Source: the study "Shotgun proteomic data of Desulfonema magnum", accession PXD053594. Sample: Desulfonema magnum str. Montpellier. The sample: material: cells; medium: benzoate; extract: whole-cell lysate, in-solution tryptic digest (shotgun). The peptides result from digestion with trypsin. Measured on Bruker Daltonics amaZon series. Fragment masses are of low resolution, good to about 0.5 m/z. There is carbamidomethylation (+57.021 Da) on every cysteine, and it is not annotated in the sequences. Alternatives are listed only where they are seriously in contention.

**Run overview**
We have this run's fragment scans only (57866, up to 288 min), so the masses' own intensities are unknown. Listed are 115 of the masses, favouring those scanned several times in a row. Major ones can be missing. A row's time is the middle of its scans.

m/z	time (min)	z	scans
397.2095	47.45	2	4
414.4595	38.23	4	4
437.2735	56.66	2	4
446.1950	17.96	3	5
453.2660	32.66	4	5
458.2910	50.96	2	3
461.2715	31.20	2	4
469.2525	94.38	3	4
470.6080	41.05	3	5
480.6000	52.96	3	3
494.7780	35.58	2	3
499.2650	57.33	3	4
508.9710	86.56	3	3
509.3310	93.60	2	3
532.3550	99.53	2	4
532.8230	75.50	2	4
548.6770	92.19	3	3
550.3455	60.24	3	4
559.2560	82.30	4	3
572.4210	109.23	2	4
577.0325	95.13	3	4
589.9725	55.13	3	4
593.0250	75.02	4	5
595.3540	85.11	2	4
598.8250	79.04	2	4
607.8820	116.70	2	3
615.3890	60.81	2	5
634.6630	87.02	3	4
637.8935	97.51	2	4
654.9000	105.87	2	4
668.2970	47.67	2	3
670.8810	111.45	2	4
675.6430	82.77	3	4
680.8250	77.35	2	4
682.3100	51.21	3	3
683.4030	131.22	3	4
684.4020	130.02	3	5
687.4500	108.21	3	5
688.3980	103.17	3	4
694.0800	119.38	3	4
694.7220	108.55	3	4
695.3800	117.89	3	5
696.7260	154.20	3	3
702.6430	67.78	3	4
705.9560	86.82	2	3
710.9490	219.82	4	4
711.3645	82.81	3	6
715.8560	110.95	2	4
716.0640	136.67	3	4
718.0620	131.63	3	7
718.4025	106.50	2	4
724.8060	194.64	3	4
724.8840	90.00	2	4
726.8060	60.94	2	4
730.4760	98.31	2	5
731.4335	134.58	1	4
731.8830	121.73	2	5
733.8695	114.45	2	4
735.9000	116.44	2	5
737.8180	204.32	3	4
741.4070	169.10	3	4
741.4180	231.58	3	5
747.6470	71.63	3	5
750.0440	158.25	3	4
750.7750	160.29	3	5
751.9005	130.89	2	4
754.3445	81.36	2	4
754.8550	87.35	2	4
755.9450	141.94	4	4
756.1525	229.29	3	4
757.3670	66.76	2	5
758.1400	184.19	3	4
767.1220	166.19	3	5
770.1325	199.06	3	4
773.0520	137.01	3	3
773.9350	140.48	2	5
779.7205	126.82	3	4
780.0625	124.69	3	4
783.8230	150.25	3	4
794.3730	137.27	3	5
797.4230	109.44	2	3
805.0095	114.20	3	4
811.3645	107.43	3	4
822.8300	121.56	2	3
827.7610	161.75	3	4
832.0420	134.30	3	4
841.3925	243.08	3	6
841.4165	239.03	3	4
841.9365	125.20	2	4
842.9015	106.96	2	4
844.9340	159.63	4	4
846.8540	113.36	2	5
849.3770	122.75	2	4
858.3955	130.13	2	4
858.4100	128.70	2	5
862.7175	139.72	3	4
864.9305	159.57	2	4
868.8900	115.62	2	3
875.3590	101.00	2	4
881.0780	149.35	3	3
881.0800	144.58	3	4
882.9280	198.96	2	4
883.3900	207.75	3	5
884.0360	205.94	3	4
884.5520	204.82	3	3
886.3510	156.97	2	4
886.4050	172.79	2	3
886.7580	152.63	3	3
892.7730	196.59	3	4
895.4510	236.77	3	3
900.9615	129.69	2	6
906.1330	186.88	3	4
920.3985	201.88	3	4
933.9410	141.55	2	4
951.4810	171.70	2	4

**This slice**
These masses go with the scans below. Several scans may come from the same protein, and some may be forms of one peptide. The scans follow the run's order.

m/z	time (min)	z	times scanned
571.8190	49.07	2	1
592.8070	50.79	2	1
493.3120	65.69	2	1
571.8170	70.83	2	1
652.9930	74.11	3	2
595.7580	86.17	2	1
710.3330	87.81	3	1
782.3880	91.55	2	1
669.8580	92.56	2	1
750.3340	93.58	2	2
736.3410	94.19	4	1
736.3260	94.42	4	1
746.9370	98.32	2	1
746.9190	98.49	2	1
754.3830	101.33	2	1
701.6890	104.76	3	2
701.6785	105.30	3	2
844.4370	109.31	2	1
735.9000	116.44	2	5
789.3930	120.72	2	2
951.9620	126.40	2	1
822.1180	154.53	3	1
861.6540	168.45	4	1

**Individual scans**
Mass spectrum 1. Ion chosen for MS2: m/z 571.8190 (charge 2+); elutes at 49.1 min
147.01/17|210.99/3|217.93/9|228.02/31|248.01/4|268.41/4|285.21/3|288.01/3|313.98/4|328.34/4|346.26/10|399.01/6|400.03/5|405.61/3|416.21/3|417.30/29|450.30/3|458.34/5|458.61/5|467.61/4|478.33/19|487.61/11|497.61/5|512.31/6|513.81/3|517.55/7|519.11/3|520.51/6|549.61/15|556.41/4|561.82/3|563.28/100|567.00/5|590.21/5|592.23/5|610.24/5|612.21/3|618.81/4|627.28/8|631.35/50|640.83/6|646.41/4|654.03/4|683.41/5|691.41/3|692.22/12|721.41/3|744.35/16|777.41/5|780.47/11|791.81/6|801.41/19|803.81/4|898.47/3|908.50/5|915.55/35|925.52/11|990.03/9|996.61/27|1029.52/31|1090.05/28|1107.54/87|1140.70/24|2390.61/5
Peak labels:
147.01: y1
217.93: y2
346.26: y3
417.30: y4
631.35: y6
744.35: y7
801.41: y8
915.55: y9
458.34: y9(2+)
1029.52: y10
228.02: b2
512.31: b5
627.28: b6
925.52: b9
996.61: b10
328.34: y3-18
898.47: y9-17
210.99: b2-17
610.24: b6-17
780.47: b8-17
908.50: b9-17
313.98: a3
563.28: parent-18(2+)
Putative peptide: LNNGLDVAQAK
How sure: very high, 99%
From: Acyl-CoA dehydrogenase (acdA1, A0A975GL43)

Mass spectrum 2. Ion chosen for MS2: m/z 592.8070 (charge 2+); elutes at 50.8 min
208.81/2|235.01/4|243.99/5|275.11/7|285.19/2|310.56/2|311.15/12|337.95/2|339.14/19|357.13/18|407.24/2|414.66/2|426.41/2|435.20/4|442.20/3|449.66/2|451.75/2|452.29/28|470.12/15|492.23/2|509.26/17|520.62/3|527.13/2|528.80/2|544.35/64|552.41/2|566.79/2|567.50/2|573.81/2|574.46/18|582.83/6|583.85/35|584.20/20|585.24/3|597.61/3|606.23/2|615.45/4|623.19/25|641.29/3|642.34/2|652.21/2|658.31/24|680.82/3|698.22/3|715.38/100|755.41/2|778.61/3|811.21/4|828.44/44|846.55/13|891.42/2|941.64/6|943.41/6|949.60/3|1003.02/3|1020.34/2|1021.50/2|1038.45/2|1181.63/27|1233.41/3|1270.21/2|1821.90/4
Peak labels:
275.11: y3
544.35: y6
658.31: y7
715.38: y8
828.44: y9
941.64: y10
243.99: b2
357.13: b3
470.12: b4
698.22: y8-17
339.14: b3-18
452.29: b4-18
509.26: b5-18
623.19: b6-18
949.60: b10-18
1020.34: b11-18
442.20: a4
583.85: parent-18(2+)
Putative peptide: ENILGNPGDGAK
How sure: very high, 99%
From: Acyl-CoA dehydrogenase (acdA1, A0A975GL43)

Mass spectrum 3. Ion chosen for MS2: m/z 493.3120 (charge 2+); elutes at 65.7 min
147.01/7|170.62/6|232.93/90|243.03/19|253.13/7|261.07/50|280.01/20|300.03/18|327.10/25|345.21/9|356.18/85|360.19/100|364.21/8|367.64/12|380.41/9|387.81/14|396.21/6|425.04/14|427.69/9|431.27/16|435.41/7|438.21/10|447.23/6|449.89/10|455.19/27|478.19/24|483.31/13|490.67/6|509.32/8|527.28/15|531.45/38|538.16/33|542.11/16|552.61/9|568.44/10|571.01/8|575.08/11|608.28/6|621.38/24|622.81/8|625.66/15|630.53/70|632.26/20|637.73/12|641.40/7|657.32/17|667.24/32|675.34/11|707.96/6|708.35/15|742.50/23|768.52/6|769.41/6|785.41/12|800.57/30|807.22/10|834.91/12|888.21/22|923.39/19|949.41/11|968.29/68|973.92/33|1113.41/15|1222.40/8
Peak labels:
147.01: y1
531.45: y5
630.53: y6
800.57: y8
243.03: b3
356.18: b4
455.19: b5
568.44: b6
667.24: b7
768.52: b8
438.21: b5-17
Putative peptide: NAGLVIVTAK
How sure: very high, 99%
From: Cyclohex-1-ene-1-carbonyl-CoA dehydrogenase (bcd, A0A975BPD5)

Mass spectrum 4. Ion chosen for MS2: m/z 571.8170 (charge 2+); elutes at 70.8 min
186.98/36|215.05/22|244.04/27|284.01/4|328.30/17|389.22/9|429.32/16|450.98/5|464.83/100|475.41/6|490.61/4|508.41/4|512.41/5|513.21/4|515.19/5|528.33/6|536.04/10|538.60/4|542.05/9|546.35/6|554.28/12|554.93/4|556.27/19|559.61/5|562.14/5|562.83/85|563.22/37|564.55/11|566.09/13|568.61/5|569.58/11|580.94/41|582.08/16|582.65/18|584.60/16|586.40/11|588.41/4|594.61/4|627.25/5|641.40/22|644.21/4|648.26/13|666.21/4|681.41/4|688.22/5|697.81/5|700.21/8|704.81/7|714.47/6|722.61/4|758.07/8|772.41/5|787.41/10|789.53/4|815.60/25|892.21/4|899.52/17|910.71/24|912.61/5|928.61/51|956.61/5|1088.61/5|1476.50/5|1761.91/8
Peak labels:
244.04: y2
586.40: y5
714.47: y6
815.60: y7
928.61: y8
464.83: y8(2+)
215.05: b2
328.30: b3
429.32: b4
899.52: b8
512.41: y9-18(2+)
562.83: parent-18(2+)
Putative peptide: TILTQNDLPK
How sure: very high, 99%
From: Pyridoxal-phosphate dependent enzyme domain-containing protein (dnm_022990, A0A975GMX3)

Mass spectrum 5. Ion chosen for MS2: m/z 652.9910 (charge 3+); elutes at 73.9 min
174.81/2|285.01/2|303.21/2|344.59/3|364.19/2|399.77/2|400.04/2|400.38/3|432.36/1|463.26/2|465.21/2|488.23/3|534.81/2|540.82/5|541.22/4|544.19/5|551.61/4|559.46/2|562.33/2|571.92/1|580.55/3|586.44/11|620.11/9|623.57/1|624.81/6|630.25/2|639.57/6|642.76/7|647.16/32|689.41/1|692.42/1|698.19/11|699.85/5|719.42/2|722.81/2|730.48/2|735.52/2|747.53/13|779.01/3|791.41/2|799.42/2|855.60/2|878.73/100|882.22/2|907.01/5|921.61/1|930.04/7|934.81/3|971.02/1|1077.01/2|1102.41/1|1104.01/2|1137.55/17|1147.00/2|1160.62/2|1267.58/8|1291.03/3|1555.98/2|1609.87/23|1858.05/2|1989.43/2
Peak labels:
488.23: y4
540.82: y11(2+)
1137.55: y12
698.19: y14(2+)
747.53: y15(2+)
1609.87: y16
878.73: y17(2+)
586.44: y17(3+)
551.61: b10(2+)
699.85: b14(2+)
624.81: y13-18(2+)
544.19: b5-18
620.11: y18(3+) or b12-18(2+)
647.16: parent-18(3+)
Putative peptide: VTFDVEEGPKGPAAANVQK
How sure: very high, 99%
From: Major cold shock protein (cspA2, A0A975BH51)

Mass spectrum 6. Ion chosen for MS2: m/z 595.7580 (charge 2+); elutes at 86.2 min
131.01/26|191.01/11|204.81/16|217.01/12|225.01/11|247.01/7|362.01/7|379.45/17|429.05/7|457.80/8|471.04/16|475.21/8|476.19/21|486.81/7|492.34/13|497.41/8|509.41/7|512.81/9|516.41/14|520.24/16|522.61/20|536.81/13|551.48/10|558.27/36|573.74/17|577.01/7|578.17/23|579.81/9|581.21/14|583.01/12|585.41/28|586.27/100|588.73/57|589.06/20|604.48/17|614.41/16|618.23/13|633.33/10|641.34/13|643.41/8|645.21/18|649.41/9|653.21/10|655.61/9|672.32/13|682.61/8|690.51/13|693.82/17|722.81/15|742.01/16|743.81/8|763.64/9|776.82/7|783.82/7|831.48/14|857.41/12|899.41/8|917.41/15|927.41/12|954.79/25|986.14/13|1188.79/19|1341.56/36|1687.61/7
Peak labels:
429.05: y4
558.27: y5
857.41: y7
520.24: b4
633.33: b5
653.21: y6-18
831.48: b7-18
492.34: a4
522.61: y9(2+) or b9(2+)
586.27: parent-18(2+)
Putative peptide: FDAWLESHGE
How sure: moderate, 70%
From: Metal-binding domain-containing protein (dnm_065280, A0A975BS71), if the peptide is right

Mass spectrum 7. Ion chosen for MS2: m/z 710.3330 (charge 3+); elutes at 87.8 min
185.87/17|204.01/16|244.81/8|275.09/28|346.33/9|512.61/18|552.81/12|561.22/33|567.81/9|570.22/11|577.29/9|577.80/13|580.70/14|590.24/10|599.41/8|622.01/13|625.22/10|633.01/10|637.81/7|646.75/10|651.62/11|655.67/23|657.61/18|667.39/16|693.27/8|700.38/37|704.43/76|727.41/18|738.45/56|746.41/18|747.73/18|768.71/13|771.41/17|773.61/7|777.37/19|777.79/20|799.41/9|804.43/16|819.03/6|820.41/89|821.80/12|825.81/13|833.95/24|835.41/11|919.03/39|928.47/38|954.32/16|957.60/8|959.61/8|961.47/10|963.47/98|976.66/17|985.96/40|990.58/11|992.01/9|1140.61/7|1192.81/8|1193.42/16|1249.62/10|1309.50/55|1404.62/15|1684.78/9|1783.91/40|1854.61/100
Peak labels:
204.01: y2
275.09: y3
346.33: y4
820.41: y8
990.58: y10
577.29: y11(2+)
985.96: y18(2+)
590.24: b6
570.22: b10(2+)
1309.50: b12
655.67: b12(2+)
777.79: b14(2+)
1684.78: b15
1783.91: b16
1854.61: b17
963.47: b18(2+)
992.01: b19(2+)
633.01: y12-18(2+)
700.38: b7-18
561.22: b10-18(2+)
833.95: b15-18(2+)
919.03: b17-18(2+)
954.32: b18-18(2+)
646.75: b12-17(2+) or b12-18(2+)
768.71: b14-18(2+) or b14-17(2+)
704.43: parent-18(3+)
Putative peptide: GTNPGYKEEYGLDEMVAAGK
How sure: very high, 99%
From: Pyridoxal-phosphate dependent enzyme domain-containing protein (dnm_022990, A0A975GMX3)

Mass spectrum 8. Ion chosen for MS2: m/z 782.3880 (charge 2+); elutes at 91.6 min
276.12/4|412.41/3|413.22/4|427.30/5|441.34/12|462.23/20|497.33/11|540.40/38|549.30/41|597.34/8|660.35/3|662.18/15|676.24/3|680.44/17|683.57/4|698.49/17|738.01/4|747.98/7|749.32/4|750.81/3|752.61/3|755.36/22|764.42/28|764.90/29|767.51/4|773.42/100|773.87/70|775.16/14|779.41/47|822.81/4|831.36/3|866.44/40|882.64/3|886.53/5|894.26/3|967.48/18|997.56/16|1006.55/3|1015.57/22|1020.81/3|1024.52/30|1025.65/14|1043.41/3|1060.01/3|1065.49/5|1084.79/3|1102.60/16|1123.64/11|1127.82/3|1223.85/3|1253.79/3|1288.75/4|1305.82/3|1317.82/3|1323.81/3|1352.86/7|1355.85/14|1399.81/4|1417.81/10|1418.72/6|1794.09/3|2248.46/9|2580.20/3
Peak labels:
276.12: y2
462.23: y3
549.30: y4
779.41: y6
866.44: y7
967.48: y8
1024.52: y9
1123.64: y10
676.24: y12(2+)
441.34: b4
540.40: b5
597.34: b6
698.49: b7
886.53: b9
1015.57: b10
1102.60: b11
1288.75: b12
1417.81: b13
660.35: y5-18
1006.55: y9-18
680.44: b7-18
767.51: b8-18
997.56: b10-18
1399.81: b13-18
413.22: a4
773.42: parent-18(2+)
1025.65: y9+i
1418.72: b13+i
Putative peptide: VIEVVGTSTESWEK
How sure: very high, 99%
From: Dodecin domain-containing protein (dnm_095260, A0A975BXF4)

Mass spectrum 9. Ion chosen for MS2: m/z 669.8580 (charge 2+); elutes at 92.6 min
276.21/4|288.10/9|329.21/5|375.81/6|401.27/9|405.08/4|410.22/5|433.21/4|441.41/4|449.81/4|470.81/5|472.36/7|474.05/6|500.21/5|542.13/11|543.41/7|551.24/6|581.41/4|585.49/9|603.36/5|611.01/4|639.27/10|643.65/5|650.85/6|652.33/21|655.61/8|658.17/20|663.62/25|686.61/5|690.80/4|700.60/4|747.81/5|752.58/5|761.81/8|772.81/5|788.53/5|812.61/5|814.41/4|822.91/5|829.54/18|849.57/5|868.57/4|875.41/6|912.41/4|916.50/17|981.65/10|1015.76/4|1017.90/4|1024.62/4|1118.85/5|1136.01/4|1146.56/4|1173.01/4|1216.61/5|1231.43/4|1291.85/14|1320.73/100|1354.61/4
Peak labels:
288.10: y2
401.27: y3
472.36: y4
585.49: y5
829.54: y7
916.50: y8
639.27: b6
1146.56: b11-18
Putative peptide: YGTTSEDLALIR
How sure: very high, 99%
From: propanoyl-CoA C-acyltransferase (dnm_055560, A0A975BR19)

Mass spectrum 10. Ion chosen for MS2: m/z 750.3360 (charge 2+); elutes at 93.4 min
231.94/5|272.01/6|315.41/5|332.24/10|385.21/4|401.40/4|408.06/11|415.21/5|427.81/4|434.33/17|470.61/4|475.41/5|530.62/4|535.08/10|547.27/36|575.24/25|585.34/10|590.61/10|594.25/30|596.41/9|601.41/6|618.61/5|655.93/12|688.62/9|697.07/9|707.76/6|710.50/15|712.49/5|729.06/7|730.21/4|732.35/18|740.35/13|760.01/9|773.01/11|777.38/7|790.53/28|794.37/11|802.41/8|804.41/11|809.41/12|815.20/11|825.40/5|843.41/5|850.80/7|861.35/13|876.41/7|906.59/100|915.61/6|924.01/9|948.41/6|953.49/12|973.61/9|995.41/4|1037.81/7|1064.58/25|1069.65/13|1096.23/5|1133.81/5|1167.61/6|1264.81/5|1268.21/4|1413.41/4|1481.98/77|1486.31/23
Peak labels:
434.33: y4
547.27: y5
710.50: y6
809.41: y7
906.59: y8
1069.65: y9
594.25: b5
790.53: b7
953.49: b8
1167.61: b10
Putative peptide: ADDEYPVYLTTGR
How sure: very high, 99%
From: nitrate reductase (cytochrome) (dnm_034450, A0A975BKU2)

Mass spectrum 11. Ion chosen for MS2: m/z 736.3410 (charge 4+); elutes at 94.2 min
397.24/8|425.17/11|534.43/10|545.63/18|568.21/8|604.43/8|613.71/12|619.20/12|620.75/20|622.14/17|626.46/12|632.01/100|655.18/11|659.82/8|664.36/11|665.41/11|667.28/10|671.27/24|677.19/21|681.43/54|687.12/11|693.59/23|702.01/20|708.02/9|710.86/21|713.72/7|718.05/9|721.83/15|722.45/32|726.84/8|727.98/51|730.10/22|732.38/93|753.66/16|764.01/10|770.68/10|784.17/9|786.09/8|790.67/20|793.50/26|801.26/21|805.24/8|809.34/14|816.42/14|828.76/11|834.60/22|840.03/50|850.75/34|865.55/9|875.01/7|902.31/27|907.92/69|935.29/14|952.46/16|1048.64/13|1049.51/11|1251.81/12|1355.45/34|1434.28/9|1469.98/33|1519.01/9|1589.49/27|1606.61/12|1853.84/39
Peak labels:
681.43: y6
865.55: y8
952.46: y9
793.50: y14(2+)
850.75: y15(2+)
713.72: y19(3+)
840.03: y22(3+)
425.17: b4
667.28: b6
1048.64: b9
622.14: b11(2+)
809.34: b14(2+)
1853.84: b16
693.59: b18(3+)
727.98: y13-18(2+)
1434.28: y25-18(2+)
726.84: b13-18(2+)
397.24: a4
613.71: y11(2+) or y16(3+)
664.36: y6-17 or b17(3+)
1049.51: b9+i
Putative peptide: GYGFIEHEDGHDIFVHHSAINSTGFR
How sure: very high, 99%
From: Major cold shock protein (cspA2, A0A975BH51)

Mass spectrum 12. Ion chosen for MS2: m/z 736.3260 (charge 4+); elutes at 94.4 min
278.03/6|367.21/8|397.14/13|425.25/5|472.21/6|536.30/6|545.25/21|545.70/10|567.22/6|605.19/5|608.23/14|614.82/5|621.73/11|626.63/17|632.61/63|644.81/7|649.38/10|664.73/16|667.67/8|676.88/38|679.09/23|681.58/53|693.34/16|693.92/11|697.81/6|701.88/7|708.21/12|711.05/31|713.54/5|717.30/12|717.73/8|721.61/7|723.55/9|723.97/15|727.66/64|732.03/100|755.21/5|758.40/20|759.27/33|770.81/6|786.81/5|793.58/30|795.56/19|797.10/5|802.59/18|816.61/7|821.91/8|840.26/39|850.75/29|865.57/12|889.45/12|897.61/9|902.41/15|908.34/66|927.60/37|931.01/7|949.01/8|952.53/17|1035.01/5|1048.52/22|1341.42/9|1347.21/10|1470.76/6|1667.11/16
The same precursor as scan 11 and at about the same time. Shared peaks include scan 11's b4, b9, b11(2+), y6, y8, y9, y14(2+) and y22(3+).
Peak labels:
567.22: y5
681.58: y6
865.57: y8
952.53: y9
545.25: y10(2+)
793.58: y14(2+)
632.61: y17(3+)
802.59: y21(3+)
840.26: y22(3+)
889.45: y23(3+)
908.34: y24(3+)
278.03: b3
425.25: b4
1048.52: b9
621.73: b11(2+)
1470.76: b13
927.60: b16(2+)
717.30: b19(3+)
821.91: b22(3+)
649.38: b6-18
664.73: b17(3+) or y18-18(3+)
850.75: y15(2+) or b15-17(2+)
732.03: parent-18(4+)
Putative peptide: GYGFIEHEDGHDIFVHHSAINSTGFR
How sure: very high, 99%
From: Major cold shock protein (cspA2, A0A975BH51)

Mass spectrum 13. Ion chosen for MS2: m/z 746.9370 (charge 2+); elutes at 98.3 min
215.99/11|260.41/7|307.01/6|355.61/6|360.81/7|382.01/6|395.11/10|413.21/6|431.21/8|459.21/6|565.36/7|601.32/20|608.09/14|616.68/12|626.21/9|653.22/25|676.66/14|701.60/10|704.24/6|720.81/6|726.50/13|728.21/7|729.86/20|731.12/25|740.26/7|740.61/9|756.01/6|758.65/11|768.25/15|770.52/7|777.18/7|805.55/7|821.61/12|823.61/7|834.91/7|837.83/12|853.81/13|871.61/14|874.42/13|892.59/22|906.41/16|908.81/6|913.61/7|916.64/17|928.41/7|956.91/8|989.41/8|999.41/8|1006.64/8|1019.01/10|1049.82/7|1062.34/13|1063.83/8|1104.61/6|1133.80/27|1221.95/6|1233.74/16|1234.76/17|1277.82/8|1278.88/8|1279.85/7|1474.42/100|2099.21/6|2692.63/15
Peak labels:
260.41: y2
805.55: y7
892.59: y8
1062.34: y10
1133.80: y11
1277.82: y13
215.99: b2
431.21: b5
601.32: b7
906.41: b10
1104.61: b12
1233.74: b13
874.42: y8-18
413.21: b5-18
1278.88: y13+i
Putative peptide: SKGSAGLSAFVVELK
How sure: very high, 99%
From: Acyl-CoA dehydrogenase (acdA1, A0A975GL43)

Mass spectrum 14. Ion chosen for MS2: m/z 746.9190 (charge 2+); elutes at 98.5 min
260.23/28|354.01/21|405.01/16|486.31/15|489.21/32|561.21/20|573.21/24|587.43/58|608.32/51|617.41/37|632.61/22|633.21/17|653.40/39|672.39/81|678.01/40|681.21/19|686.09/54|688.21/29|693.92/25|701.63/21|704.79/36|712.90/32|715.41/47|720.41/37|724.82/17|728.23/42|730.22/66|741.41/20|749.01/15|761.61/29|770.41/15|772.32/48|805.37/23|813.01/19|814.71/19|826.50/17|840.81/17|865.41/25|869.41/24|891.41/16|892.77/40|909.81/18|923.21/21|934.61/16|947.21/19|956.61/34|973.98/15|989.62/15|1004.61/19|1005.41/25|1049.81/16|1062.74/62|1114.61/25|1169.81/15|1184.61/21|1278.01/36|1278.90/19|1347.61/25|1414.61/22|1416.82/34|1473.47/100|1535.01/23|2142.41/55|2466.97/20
The same precursor as scan 13 and at about the same time. Shared peaks include that scan's y2, y7, y8, y10 and y13.
Peak labels:
260.23: y2
587.43: y5
805.37: y7
892.77: y8
1062.74: y10
1278.01: y13
688.21: b8
617.41: b13(2+)
741.41: b9-18
1005.41: b11 or y9
1278.90: y13+i
Putative peptide: SKGSAGLSAFVVELK
How sure: very high, 99%
From: Acyl-CoA dehydrogenase (acdA1, A0A975GL43)

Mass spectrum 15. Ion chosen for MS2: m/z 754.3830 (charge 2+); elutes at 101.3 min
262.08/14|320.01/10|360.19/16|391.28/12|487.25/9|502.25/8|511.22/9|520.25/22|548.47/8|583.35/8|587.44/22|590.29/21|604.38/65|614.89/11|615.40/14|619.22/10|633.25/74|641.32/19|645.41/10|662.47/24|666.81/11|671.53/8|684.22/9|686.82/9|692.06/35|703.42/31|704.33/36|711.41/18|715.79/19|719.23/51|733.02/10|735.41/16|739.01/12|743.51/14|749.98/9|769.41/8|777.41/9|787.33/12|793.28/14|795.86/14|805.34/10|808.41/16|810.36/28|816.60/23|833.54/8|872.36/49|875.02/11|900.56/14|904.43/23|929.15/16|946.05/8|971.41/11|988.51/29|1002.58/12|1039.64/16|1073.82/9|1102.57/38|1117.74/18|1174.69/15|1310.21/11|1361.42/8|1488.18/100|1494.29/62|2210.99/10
Peak labels:
262.08: y2
391.28: y3
604.38: y5
703.42: y6
816.60: y7
988.51: y9
1174.69: y11
520.25: b5
805.34: b8
904.43: b9
971.41: y9-17
502.25: b5-18
787.33: b8-18
777.41: a8
Putative peptide: YGLADGDLVNVESR
How sure: very high, 99%
From: nitrate reductase (cytochrome) (dnm_034450, A0A975BKU2)

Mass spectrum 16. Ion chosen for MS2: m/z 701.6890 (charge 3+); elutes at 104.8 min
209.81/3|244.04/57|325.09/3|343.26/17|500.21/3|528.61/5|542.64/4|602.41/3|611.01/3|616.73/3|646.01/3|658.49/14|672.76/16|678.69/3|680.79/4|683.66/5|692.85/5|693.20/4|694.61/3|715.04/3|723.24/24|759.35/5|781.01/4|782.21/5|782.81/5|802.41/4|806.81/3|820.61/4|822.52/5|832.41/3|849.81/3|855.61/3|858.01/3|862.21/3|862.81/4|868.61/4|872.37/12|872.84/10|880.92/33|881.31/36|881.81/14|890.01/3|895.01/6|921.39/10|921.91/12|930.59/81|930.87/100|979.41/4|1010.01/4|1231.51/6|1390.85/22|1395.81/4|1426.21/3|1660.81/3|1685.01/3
Peak labels:
244.04: y2
343.26: y3
658.49: y6
759.35: y7
872.37: y8
802.41: y15(2+)
500.21: b5
542.64: b11(2+)
1231.51: b12
672.76: b13(2+)
723.24: b14(2+)
781.01: b15(2+)
881.31: b17(2+)
930.87: b18(2+)
855.61: y8-17
822.52: b16-18(2+)
921.39: b18-18(2+)
Putative peptide: MGSHSSPTGEIFLTDTVVPK
How sure: high, 90%
From: Acyl-CoA dehydrogenase (acdA1, A0A975GL43)

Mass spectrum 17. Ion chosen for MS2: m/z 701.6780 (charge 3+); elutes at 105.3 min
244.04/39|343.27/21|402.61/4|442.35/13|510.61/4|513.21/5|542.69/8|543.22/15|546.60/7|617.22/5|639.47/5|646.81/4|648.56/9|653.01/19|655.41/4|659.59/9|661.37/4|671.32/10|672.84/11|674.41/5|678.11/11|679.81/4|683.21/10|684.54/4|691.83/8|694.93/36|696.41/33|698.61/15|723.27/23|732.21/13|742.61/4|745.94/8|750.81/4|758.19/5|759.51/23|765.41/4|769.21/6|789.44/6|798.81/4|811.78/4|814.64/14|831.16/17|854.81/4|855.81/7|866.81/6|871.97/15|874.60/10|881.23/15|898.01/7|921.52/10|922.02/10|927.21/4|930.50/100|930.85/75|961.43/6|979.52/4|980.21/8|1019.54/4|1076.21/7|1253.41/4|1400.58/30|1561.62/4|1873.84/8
Same precursor as scan 16. Shared peaks include scan 16's b11(2+), b13(2+), b14(2+), b17(2+), b18(2+), y2, y3 and y7.
Peak labels:
244.04: y2
343.27: y3
442.35: y4
759.51: y7
1019.54: y9
510.61: y9(2+)
684.54: b7
542.69: b11(2+)
672.84: b13(2+)
723.27: b14(2+)
831.16: b16(2+)
881.23: b17(2+)
930.50: b18(2+)
871.97: b17-18(2+)
921.52: b18-18(2+)
Putative peptide: MGSHSSPTGEIFLTDTVVPK
How sure: high, 90%
From: Acyl-CoA dehydrogenase (acdA1, A0A975GL43)

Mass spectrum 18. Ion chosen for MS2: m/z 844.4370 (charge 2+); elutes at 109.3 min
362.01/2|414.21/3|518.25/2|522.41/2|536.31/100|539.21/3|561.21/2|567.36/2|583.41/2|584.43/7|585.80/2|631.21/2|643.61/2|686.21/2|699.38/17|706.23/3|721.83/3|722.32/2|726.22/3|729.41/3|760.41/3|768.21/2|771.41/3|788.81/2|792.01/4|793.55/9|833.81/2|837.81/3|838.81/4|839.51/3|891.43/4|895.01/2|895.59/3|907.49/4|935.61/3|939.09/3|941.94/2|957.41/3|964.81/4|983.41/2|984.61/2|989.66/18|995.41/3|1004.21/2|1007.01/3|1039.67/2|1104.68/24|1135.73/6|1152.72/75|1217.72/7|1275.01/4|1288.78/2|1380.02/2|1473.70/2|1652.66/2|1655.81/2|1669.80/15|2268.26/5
Peak labels:
536.31: y4
793.55: y7
989.66: y9
1104.68: y10
1217.72: y11
1288.78: y12
1473.70: y14
584.43: b6
699.38: b7
895.59: b9
1039.67: b11
1152.72: b12
518.25: y4-18
567.36: b6-17
1135.73: b12-17
Putative peptide: LTNAALDPVSGIPEYK
How sure: very high, 99%
From: nitrate reductase (cytochrome) (dnm_034450, A0A975BKU2)

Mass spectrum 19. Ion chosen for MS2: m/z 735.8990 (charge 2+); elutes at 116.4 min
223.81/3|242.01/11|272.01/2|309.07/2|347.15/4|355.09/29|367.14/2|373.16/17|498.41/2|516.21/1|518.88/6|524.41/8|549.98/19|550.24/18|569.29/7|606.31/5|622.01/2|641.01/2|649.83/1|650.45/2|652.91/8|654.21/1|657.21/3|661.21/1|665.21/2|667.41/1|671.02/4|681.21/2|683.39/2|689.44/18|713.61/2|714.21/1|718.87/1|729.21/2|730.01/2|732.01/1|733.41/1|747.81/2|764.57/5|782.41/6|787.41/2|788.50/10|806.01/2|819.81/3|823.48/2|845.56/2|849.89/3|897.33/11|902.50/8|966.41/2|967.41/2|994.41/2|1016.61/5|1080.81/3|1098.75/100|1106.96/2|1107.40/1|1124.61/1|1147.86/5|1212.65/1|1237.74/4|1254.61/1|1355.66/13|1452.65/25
Peak labels:
347.15: y3
689.44: y7
788.50: y8
902.50: y9
1098.75: y11
549.98: y11(2+)
606.31: y12(2+)
1355.66: y14
373.16: b4
569.29: b6
782.41: b8
897.33: b9
1237.74: b13
242.01: b3-18
355.09: b4-18
665.21: b7-18
764.57: b8-18
994.41: b11-17
Putative peptide: DGSIPVNVDGGLLSK
How sure: very high, 99%
From: propanoyl-CoA C-acyltransferase (dnm_055560, A0A975BR19)

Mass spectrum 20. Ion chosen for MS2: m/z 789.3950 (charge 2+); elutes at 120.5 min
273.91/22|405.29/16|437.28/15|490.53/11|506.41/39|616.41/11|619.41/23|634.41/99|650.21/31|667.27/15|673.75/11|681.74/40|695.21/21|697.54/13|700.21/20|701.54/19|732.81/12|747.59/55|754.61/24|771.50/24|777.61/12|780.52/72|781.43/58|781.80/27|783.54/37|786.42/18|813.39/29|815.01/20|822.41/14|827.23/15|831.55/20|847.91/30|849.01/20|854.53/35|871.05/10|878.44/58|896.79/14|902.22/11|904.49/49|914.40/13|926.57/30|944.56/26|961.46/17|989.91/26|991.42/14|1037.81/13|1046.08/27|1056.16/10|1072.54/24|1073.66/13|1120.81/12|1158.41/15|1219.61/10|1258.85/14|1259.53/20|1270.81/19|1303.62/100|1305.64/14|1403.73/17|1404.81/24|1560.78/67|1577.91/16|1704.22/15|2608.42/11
Peak labels:
405.29: y3
506.41: y4
634.41: y5
747.59: y6
878.44: y7
991.42: y8
732.81: y12(2+)
700.21: b6
831.55: b7
944.56: b8
1072.54: b9
1403.73: b12
813.39: b7-18
926.57: b8-18
780.52: parent-18(2+)
1073.66: b9+i
Putative peptide: LTDEQLMIQTMVR
How sure: very high, 99%
From: Cyclohex-1-ene-1-carbonyl-CoA dehydrogenase (bcd, A0A975BPD5)

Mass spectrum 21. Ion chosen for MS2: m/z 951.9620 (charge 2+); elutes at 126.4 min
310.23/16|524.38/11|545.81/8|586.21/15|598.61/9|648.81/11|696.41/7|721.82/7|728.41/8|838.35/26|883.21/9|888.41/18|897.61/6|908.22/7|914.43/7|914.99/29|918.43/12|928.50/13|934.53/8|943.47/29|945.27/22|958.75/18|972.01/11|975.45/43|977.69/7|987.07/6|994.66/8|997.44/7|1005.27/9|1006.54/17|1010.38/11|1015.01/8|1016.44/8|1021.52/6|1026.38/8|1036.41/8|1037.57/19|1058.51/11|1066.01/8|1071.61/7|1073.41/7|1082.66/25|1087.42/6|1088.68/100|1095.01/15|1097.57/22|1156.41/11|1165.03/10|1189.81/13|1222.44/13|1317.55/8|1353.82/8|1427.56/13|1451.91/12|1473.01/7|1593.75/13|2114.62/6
Peak labels:
310.23: y2
524.38: y4
918.43: y7
975.45: y8
1088.68: y9
1317.55: y11
838.35: y14(2+)
586.21: b5
928.50: b8
1593.75: b14
1071.61: y9-17
696.41: b6-18
Putative peptide: VQINMQTLGCAYTIYK
How sure: very high, 99%
From: Acyl-CoA dehydrogenase (acdA1, A0A975GL43)

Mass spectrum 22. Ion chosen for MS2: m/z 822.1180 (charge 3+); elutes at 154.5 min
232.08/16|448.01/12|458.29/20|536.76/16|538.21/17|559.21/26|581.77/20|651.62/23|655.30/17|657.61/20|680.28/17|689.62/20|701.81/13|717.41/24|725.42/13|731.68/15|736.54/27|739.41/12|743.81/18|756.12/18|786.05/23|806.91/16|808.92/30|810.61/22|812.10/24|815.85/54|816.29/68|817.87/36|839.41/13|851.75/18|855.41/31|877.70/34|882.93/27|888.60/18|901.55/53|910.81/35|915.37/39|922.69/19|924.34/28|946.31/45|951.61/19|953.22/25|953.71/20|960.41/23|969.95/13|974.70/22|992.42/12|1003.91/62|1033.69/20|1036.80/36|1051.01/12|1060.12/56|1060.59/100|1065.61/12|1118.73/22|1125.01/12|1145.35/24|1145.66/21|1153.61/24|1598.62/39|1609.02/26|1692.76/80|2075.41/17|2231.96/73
Peak labels:
232.08: y2
458.29: y4
559.21: y5
992.42: y9
581.77: y11(2+)
736.54: b15(2+)
817.87: b16(2+)
953.22: b19(2+)
1003.91: b20(2+)
1060.12: b21(2+)
2231.96: b22
910.81: y18-18(2+)
808.92: b16-18(2+)
1051.01: b21-18(2+)
651.62: b13(2+) or y19(3+)
815.85: parent-18(3+)
Putative peptide: DPEIGLVHNIGGVGLYGNVTILGR at M+1
How sure: high, 85%
From: propanoyl-CoA C-acyltransferase (dnm_055560, A0A975BR19)

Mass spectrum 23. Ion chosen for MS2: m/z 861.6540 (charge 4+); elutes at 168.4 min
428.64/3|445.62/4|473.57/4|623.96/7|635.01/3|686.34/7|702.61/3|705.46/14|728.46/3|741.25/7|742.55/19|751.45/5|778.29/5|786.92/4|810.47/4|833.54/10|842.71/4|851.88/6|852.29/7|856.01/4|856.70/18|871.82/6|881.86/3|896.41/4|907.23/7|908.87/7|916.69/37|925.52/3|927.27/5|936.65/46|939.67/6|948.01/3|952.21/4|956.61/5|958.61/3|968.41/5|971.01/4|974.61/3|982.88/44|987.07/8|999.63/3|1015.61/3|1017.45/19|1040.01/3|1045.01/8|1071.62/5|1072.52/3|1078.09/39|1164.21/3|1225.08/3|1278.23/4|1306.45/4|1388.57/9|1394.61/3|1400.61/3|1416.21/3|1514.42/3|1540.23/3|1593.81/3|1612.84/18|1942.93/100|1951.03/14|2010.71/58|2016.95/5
Peak labels:
833.54: y8
623.96: y12(2+)
705.46: y13(2+)
936.65: y17(2+)
1942.93: y18
728.46: b7
1388.57: b12
751.45: b13(2+)
786.92: b14(2+)
916.69: b16(2+)
982.88: b17(2+)
1164.21: b20(2+)
1593.81: y15-18
742.55: b13-18(2+)
2016.95: b18-18
Putative peptide: DVDVAEVHDCFTIAEMMAYENLGFAKPGEGK
How sure: high, 90%
From: propanoyl-CoA C-acyltransferase (dnm_055560, A0A975BR19)

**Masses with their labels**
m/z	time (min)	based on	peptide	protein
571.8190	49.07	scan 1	LNNGLDVAQAK	acdA1
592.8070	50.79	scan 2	ENILGNPGDGAK	acdA1
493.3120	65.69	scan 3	NAGLVIVTAK	bcd
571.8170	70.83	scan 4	TILTQNDLPK	Pyridoxal-phosphate dependent enzyme domain-containing protein (A0A975GMX3)
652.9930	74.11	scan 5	VTFDVEEGPKGPAAANVQK	cspA2
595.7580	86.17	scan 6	FDAWLESHGE (uncertain)	Metal-binding domain-containing protein (A0A975BS71), if the peptide is right
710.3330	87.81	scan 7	GTNPGYKEEYGLDEMVAAGK	Pyridoxal-phosphate dependent enzyme domain-containing protein (A0A975GMX3)
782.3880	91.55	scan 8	VIEVVGTSTESWEK	Dodecin domain-containing protein (A0A975BXF4)
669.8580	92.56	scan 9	YGTTSEDLALIR	propanoyl-CoA C-acyltransferase (A0A975BR19)
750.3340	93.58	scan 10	ADDEYPVYLTTGR	nitrate reductase (cytochrome) (A0A975BKU2)
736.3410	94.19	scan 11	GYGFIEHEDGHDIFVHHSAINSTGFR	cspA2
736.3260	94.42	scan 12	GYGFIEHEDGHDIFVHHSAINSTGFR	cspA2
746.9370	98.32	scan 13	SKGSAGLSAFVVELK	acdA1
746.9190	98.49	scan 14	SKGSAGLSAFVVELK	acdA1
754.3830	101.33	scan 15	YGLADGDLVNVESR	nitrate reductase (cytochrome) (A0A975BKU2)
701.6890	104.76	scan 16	MGSHSSPTGEIFLTDTVVPK	acdA1
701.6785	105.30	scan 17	MGSHSSPTGEIFLTDTVVPK	acdA1
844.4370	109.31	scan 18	LTNAALDPVSGIPEYK	nitrate reductase (cytochrome) (A0A975BKU2)
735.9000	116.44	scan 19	DGSIPVNVDGGLLSK	propanoyl-CoA C-acyltransferase (A0A975BR19)
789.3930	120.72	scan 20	LTDEQLMIQTMVR	bcd
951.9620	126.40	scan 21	VQINMQTLGCAYTIYK	acdA1
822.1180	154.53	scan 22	DPEIGLVHNIGGVGLYGNVTILGR at M+1	propanoyl-CoA C-acyltransferase (A0A975BR19)
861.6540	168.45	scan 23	DVDVAEVHDCFTIAEMMAYENLGFAKPGEGK	propanoyl-CoA C-acyltransferase (A0A975BR19)

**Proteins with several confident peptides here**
- Scans 1, 2, 13, 14, 16, 17 and 21: 5 peptides of Acyl-CoA dehydrogenase (acdA1, A0A975GL43). These scans cover residues 88-103, 178-192, 205-236 and 314-324 of its 389 residues.
- Scans 3 and 20: 2 peptides of Cyclohex-1-ene-1-carbonyl-CoA dehydrogenase (bcd, A0A975BPD5). These scans cover residues 8-20 and 165-174 of its 387 residues.
- Scans 4 and 7: 2 peptides of Pyridoxal-phosphate dependent enzyme domain-containing protein (dnm_022990, A0A975GMX3). These scans cover residues 18-37 and 290-299 of its 428 residues.
- Scans 5, 11 and 12: 2 peptides of Major cold shock protein (cspA2, A0A975BH51). These scans cover residues 14-39 and 47-65 of its 66 residues.
- Scans 9, 19, 22 and 23: 4 peptides of propanoyl-CoA C-acyltransferase (dnm_055560, A0A975BR19). These scans cover residues 156-167, 280-310, 321-335 and 365-388 of its 388 residues.
- Scans 10, 15 and 18: 3 peptides of nitrate reductase (cytochrome) (dnm_034450, A0A975BKU2). These scans cover residues 421-433, 469-482 and 515-530 of its 540 residues.